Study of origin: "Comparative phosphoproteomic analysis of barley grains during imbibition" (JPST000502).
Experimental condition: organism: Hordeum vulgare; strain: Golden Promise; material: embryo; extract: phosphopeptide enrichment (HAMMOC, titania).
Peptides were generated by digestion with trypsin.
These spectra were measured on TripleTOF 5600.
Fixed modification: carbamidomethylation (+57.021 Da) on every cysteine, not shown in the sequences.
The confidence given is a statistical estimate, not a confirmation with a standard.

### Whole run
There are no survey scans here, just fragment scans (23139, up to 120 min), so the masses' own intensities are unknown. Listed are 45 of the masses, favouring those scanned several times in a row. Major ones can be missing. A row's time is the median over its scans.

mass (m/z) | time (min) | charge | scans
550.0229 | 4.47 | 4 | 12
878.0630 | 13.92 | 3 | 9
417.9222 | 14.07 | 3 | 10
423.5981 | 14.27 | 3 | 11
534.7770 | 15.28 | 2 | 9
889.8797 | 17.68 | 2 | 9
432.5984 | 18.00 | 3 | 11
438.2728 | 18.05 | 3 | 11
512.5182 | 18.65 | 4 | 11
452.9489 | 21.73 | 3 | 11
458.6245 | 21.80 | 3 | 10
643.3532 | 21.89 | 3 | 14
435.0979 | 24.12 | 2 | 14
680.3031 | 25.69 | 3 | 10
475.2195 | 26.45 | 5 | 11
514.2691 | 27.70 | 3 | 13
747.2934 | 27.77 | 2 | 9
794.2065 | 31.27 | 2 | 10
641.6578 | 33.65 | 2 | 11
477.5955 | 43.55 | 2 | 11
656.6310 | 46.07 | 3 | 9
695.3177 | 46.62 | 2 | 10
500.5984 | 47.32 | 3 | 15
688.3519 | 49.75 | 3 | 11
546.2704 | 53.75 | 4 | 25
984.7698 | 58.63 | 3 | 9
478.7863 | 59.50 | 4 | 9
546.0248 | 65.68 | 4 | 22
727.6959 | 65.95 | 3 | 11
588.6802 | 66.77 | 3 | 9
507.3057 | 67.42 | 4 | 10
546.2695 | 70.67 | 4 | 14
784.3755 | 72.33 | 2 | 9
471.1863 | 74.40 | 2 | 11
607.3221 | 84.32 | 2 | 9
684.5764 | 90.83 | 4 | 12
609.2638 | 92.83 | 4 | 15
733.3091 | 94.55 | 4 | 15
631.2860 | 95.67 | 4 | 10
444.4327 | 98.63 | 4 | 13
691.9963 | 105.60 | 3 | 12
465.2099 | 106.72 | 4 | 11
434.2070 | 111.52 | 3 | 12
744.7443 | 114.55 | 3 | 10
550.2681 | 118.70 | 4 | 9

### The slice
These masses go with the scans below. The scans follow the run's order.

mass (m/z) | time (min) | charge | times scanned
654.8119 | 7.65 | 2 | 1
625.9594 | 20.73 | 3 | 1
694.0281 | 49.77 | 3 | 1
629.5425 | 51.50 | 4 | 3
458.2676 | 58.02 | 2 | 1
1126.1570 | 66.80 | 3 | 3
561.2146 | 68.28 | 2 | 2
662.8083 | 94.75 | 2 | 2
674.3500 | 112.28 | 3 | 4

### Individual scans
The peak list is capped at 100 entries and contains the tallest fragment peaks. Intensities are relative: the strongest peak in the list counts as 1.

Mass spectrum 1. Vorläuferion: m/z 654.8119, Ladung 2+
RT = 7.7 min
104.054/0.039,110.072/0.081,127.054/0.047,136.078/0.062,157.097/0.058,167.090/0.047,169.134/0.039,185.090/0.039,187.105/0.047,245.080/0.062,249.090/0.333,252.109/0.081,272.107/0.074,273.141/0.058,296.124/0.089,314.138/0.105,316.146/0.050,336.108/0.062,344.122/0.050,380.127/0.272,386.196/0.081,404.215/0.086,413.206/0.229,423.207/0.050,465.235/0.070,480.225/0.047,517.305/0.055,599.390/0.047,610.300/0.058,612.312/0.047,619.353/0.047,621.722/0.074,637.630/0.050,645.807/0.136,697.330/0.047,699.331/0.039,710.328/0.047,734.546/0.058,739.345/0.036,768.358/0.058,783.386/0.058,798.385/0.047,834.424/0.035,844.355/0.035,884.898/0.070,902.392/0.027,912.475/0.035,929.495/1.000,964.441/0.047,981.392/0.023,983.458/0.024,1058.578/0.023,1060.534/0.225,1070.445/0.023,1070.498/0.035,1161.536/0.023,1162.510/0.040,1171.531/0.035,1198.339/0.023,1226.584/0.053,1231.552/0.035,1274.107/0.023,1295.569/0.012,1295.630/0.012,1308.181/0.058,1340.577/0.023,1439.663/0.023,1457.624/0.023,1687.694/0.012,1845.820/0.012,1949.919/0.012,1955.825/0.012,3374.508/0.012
Fragment assignments:
404.215  y3 +EQK
929.495  y8
1060.534  y9 +M
249.090  b2 +M(ox)T
380.127  b3 +M
1162.510  b10
912.475  y8-NH3
185.090  b2-CH4SO
645.807  p-H2O^2+
413.206  internal-PTDV
104.054  imm M
Top candidate: M(ox)TMPTDVIEQK - confident

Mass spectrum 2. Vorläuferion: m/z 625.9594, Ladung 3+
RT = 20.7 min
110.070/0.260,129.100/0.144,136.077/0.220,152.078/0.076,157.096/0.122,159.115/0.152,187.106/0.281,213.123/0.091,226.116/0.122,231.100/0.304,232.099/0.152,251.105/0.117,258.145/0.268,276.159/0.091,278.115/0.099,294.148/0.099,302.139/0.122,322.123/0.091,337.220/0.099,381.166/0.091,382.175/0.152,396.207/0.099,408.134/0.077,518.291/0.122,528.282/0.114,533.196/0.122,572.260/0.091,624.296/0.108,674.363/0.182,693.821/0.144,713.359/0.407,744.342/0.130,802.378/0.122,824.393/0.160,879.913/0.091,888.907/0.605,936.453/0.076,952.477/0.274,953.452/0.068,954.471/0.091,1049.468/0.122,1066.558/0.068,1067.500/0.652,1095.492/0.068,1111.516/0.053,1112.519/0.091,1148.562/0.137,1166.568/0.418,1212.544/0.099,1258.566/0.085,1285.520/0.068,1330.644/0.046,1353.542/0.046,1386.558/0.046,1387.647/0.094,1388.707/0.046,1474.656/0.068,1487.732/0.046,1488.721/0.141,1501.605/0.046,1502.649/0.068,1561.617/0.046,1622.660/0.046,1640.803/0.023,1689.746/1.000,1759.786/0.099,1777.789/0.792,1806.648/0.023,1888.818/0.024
Fragment assignments:
276.159  y2 +EK
518.291  y4 +LE
952.477  y7 +YDR
1067.500  y8 +D
1166.568  y9 +V
693.821  y11^2+ +GY
744.342  y12^2+ +T
1689.746  y14 +SD
888.907  y15^2+ +S
187.106  b2 +VS
258.145  y2-H2O
1148.562  y9-H2O
1759.786  y15-NH3
159.115  a2
136.077  imm Y
Top candidate: VSSDTGYVDYDRLEEK - confident

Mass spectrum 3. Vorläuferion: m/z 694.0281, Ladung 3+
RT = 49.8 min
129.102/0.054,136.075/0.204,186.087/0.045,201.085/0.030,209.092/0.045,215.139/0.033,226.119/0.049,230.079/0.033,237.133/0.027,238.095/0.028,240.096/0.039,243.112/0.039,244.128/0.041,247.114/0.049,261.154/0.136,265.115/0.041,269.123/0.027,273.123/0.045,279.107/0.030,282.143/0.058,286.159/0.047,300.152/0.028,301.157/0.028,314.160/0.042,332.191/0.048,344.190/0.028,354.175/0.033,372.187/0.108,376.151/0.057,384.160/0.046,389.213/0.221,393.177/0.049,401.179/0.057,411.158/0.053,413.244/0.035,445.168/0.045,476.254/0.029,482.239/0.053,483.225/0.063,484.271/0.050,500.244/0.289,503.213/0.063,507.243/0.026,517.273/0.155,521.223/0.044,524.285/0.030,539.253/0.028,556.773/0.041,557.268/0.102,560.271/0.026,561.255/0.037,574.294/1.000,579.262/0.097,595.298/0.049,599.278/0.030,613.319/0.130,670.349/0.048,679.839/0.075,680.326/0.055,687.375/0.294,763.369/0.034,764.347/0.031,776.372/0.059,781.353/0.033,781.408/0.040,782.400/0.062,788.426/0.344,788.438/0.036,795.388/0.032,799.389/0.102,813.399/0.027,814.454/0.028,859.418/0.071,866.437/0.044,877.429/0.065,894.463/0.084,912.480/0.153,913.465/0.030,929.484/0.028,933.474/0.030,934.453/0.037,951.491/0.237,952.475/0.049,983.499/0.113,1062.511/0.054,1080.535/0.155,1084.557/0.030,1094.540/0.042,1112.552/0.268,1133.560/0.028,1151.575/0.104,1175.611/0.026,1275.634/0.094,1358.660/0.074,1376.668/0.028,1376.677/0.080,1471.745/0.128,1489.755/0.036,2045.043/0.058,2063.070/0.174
Fragment assignments:
574.294  y6
687.375  y7 +L
344.190  y7^2+
933.474  y9 +M(ox)V
1062.511  y10 +E
1275.634  y12 +NV
557.268  y6-NH3
670.349  y7-NH3
788.426  b6-NH3
1376.668  b11-NH3
1489.755  b12-NH3
376.151  internal-VEM(ox)
Top candidate: LKFEMRNVEM(ox)VLAAAEGR - possible

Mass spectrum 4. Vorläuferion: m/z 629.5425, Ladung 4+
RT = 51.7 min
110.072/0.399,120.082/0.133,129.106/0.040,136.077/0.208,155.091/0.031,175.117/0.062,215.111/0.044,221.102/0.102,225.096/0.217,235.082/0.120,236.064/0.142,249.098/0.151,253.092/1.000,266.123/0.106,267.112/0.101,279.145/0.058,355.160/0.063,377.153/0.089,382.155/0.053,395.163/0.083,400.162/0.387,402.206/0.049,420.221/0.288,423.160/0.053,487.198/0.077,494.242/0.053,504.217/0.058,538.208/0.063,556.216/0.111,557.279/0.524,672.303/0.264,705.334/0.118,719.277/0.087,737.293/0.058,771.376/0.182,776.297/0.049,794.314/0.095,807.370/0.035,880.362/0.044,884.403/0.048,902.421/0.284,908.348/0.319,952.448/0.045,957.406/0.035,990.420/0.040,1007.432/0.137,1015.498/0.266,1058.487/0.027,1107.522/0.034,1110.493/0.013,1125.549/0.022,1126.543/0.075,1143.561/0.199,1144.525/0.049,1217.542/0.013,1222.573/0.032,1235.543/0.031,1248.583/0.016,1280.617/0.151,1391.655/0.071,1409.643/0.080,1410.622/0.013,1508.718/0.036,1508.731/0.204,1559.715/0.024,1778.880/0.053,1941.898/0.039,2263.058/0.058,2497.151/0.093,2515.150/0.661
Fragment assignments:
175.117  y1 +R
420.221  y4 +STG
557.279  y5 +H
279.145  y5^2+
672.303  y6 +D
771.376  y7 +V
902.421  y8 +M
1015.498  y9 +I
1143.561  y10 +Q
1280.617  y11 +H
1409.643  y12 +E
705.334  y12^2+
1508.731  y13 +V
1778.880  y16 +GNV
1941.898  y17 +Y
1058.487  y19^2+ +SS
2263.058  y20 +F
253.092  b2 +DH
400.162  b3 +F
487.198  b4 +S
737.293  b6 +SY
794.314  b7 +G
908.348  b8 +N
1007.432  b9 +V
504.217  b9^2+
1235.543  b11 +VE
807.370  b14^2+ +HQI
215.111  y2-NH3
402.206  y4-H2O
884.403  y8-H2O
1125.549  y10-H2O
1126.543  y10-NH3
1391.655  y12-H2O
235.082  b2-H2O
382.155  b3-H2O
556.216  b5-H2O
719.277  b6-H2O
776.297  b7-H2O
1217.542  b11-H2O
225.096  a2
880.362  a8
2515.150  p
249.098  internal-EH-H2O
266.123  internal-HQ
267.112  internal-EH
110.072  imm H
120.082  imm F
136.077  imm Y
Top candidate: DHFSSYGNVVEHQIMVDHSTGR - confident

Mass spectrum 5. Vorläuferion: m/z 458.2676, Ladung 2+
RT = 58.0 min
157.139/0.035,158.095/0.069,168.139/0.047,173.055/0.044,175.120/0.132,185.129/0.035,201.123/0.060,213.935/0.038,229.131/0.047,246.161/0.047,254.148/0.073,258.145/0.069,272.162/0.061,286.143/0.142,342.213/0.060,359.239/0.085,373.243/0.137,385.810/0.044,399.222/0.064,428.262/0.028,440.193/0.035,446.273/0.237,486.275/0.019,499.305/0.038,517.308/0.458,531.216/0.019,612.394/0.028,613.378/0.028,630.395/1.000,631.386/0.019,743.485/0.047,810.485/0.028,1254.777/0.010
Fragment assignments:
175.120  y1 +R
246.161  y2 +A
359.239  y3 +L
446.273  y4 +S
517.308  y5 +A
630.395  y6 +L
743.485  y7 +I
173.055  b2 +DG
286.143  b3 +I
399.222  b4 +L
158.095  y1-NH3
229.131  y2-NH3
342.213  y3-NH3
428.262  y4-H2O
499.305  y5-H2O
612.394  y6-H2O
613.378  y6-NH3
258.145  a3
185.129  internal-LA
201.123  internal-SL
272.162  internal-LAS
Top candidate: DGILASLAR - confident

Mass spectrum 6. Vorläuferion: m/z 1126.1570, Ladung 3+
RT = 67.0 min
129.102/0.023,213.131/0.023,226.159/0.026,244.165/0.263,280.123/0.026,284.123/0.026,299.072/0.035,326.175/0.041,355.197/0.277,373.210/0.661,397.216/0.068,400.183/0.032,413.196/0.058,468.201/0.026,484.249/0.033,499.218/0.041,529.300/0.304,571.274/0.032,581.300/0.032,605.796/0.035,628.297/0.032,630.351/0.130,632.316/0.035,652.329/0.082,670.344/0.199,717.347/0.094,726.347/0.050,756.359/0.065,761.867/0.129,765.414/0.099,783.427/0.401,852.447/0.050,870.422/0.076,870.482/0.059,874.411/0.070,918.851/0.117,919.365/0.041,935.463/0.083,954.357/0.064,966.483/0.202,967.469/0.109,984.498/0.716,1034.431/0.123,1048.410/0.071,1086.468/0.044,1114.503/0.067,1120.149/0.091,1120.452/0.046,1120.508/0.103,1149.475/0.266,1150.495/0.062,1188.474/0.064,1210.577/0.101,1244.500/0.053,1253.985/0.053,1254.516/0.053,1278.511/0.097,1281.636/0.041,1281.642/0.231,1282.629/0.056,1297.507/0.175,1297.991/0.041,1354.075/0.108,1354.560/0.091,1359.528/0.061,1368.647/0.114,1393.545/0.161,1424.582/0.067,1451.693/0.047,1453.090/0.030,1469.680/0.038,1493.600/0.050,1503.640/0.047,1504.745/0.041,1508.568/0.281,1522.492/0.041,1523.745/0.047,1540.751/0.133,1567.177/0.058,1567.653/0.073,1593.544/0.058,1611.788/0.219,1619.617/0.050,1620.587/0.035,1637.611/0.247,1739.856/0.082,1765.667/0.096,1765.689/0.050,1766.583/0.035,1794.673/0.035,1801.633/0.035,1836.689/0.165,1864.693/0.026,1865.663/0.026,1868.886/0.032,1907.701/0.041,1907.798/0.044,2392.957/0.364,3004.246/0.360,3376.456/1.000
Fragment assignments:
244.165  y2 +PK
373.210  y3 +E
529.300  y5 +GV
630.351  y6 +T
874.411  y8 +DE
1034.431  y9 +C
1149.475  y10 +D
1278.511  y11 +E
1393.545  y12 +D
1508.568  y13 +D
1637.611  y14 +E
1765.667  y15 +Q
1836.689  y16 +A
918.851  y16^2+
1048.410  y19^2+ +STA
2392.957  y22 +PEA
1253.985  y23^2+ +N
1297.507  y24^2+ +S
1354.075  y25^2+ +I
284.123  b3 +APD
484.249  b5 +LS
571.274  b6 +S
670.344  b7 +V
783.427  b8 +I
984.498  b10 +SN
1210.577  b12 +PE
1281.636  b13 +A
1368.647  b14 +S
1540.751  b16 +TA
1611.788  b17 +A
1739.856  b18 +Q
1868.886  b19 +E
3004.246  b29
129.102  y1-H2O
355.197  y3-H2O
1619.617  y14-H2O
1620.587  y14-NH3
1188.474  y22-NH3^2+
652.329  b7-H2O
765.414  b8-H2O
852.447  b9-H2O
966.483  b10-H2O
967.469  b10-NH3
1451.693  b15-H2O
1523.745  b16-NH3
1120.149  p-H2O^3+
3376.456  p
400.183  internal-AAQE
1282.629  b13 M+1
Top candidate: APDLSSVISNPEASTAAQEDDEDCDETGVEPK - probable

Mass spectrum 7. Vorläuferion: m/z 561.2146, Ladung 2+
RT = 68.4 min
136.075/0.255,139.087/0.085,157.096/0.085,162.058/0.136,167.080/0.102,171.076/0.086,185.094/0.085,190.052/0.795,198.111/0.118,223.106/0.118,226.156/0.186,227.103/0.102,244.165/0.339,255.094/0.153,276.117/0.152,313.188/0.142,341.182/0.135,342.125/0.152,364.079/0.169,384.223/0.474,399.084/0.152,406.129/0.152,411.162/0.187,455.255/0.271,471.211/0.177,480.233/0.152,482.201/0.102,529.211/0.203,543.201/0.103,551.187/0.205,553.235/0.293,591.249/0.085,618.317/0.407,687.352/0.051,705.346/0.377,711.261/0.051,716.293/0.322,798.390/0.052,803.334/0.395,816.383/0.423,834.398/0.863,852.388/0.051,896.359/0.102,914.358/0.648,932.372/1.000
Fragment assignments:
244.165  y2 +PK
411.162  y3 +S(ph)
482.201  y4 +A
553.235  y5 +A
716.293  y6 +Y
803.334  y7 +S
932.372  y8 +E
190.052  b1 +(ac)-M(ox)
406.129  b3 +ES
711.261  b6 +YAA
226.156  y2-H2O
313.188  y3-H3PO4
384.223  y4-H3PO4
455.255  y5-H3PO4
618.317  y6-H3PO4
705.346  y7-H3PO4
834.398  y8-H3PO4
914.358  y8-H2O
342.125  b3-CH4SO
162.058  a1
529.211  p-CH4SO^2+
136.075  imm Y
Top candidate: (ac)-M(ox)ESYAAS(ph)PK - confident

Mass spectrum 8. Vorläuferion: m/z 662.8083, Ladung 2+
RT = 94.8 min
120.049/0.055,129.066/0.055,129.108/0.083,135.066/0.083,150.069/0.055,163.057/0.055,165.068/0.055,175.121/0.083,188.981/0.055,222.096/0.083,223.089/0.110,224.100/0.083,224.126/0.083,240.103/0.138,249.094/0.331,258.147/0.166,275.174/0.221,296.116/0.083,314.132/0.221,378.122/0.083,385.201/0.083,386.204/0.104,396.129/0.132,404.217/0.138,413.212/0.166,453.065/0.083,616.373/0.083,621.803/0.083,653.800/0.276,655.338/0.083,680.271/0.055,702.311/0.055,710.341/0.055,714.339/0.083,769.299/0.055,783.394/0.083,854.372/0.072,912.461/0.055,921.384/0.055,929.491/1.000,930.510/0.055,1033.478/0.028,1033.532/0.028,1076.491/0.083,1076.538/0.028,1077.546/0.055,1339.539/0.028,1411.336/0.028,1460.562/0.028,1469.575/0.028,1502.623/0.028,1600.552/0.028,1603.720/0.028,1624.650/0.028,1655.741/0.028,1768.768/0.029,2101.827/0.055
Against scan 1, this peptide measures about 15.99 Da heavier. Recurring here: scan 1's b2 and y3. Moved by the same mass: scan 1's b3 to 396.129, y9 to 1076.538.
Fragment assignments:
275.174  y2 +QK
404.217  y3 +E
616.373  y5 +VI
1076.538  y9
249.094  b2 +M(ox)T
396.129  b3 +M(ox)
258.147  y2-NH3
386.204  y3-H2O
378.122  b3-H2O
120.049  a1
655.338  internal-PTDVIE
Top candidate: M(ox)TM(ox)PTDVIEQK - confident

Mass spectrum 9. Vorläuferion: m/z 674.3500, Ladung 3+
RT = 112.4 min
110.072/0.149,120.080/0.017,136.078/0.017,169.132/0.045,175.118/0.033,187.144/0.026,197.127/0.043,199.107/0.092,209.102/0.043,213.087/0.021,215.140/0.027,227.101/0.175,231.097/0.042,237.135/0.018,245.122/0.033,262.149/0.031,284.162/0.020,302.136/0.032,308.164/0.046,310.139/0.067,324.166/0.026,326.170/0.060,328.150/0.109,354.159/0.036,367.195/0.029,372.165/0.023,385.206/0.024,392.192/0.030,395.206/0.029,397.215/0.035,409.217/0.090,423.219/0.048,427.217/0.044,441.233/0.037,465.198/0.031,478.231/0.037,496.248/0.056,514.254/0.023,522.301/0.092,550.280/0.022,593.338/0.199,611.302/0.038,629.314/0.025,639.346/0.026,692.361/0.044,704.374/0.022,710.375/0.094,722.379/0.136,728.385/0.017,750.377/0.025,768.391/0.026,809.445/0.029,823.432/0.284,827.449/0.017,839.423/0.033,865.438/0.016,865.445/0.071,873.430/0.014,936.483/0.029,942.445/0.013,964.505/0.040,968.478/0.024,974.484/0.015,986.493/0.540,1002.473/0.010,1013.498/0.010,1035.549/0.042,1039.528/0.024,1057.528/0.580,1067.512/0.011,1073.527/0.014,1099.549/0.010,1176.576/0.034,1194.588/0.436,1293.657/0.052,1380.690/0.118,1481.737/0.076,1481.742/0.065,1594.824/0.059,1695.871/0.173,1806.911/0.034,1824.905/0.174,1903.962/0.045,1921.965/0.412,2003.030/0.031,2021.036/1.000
Fragment assignments:
175.118  y1 +R
262.149  y2 +S
409.217  y3 +F
522.301  y4 +L
593.338  y5 +A
722.379  y6 +E
823.432  y7 +T
986.493  y8 +Y
1057.528  y9 +A
1194.588  y10 +H
1293.657  y11 +V
1380.690  y12 +S
1481.737  y13 +T
1594.824  y14 +L
1695.871  y15 +T
1824.905  y16 +E
1921.965  y17 +P
197.127  b2 +VP
326.170  b3 +E
427.217  b4 +T
728.385  b7 +LTS
827.449  b8 +V
964.505  b9 +H
1035.549  b10 +A
750.377  b14^2+
245.122  y2-NH3
392.192  y3-NH3
704.374  y6-H2O
968.478  y8-H2O
1039.528  y9-H2O
1176.576  y10-H2O
839.423  y15-H2O^2+
1806.911  y16-H2O
1903.962  y17-H2O
308.164  b3-H2O
710.375  b7-H2O
809.445  b8-H2O
169.132  a2
2021.036  p
187.144  internal-TL-CO
199.107  internal-PE-CO
209.102  internal-HA
213.087  internal-ET-H2O
215.140  internal-TL
227.101  internal-PE
231.097  internal-ET
237.135  internal-VH
302.136  internal-TEA
310.139  internal-PET-H2O
324.166  internal-SVH
328.150  internal-PET
372.165  internal-HAY
395.206  internal-SVHA
441.233  internal-PETL
465.198  internal-AYTE
629.314  internal-PETLTS
110.072  imm H
120.080  imm F
136.078  imm Y
Top candidate: VPETLTSVHAYTEALFSR - confident

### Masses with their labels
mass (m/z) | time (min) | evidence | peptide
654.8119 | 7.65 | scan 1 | M(ox)TMPTDVIEQK
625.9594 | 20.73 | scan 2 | VSSDTGYVDYDRLEEK
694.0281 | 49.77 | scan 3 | LKFEMRNVEM(ox)VLAAAEGR (only a guess)
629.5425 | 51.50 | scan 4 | DHFSSYGNVVEHQIMVDHSTGR
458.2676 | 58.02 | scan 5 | DGILASLAR
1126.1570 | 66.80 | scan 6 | APDLSSVISNPEASTAAQEDDEDCDETGVEPK
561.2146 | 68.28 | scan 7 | (ac)-M(ox)ESYAAS(ph)PK
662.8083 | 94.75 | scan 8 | M(ox)TM(ox)PTDVIEQK
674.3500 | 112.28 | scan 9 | VPETLTSVHAYTEALFSR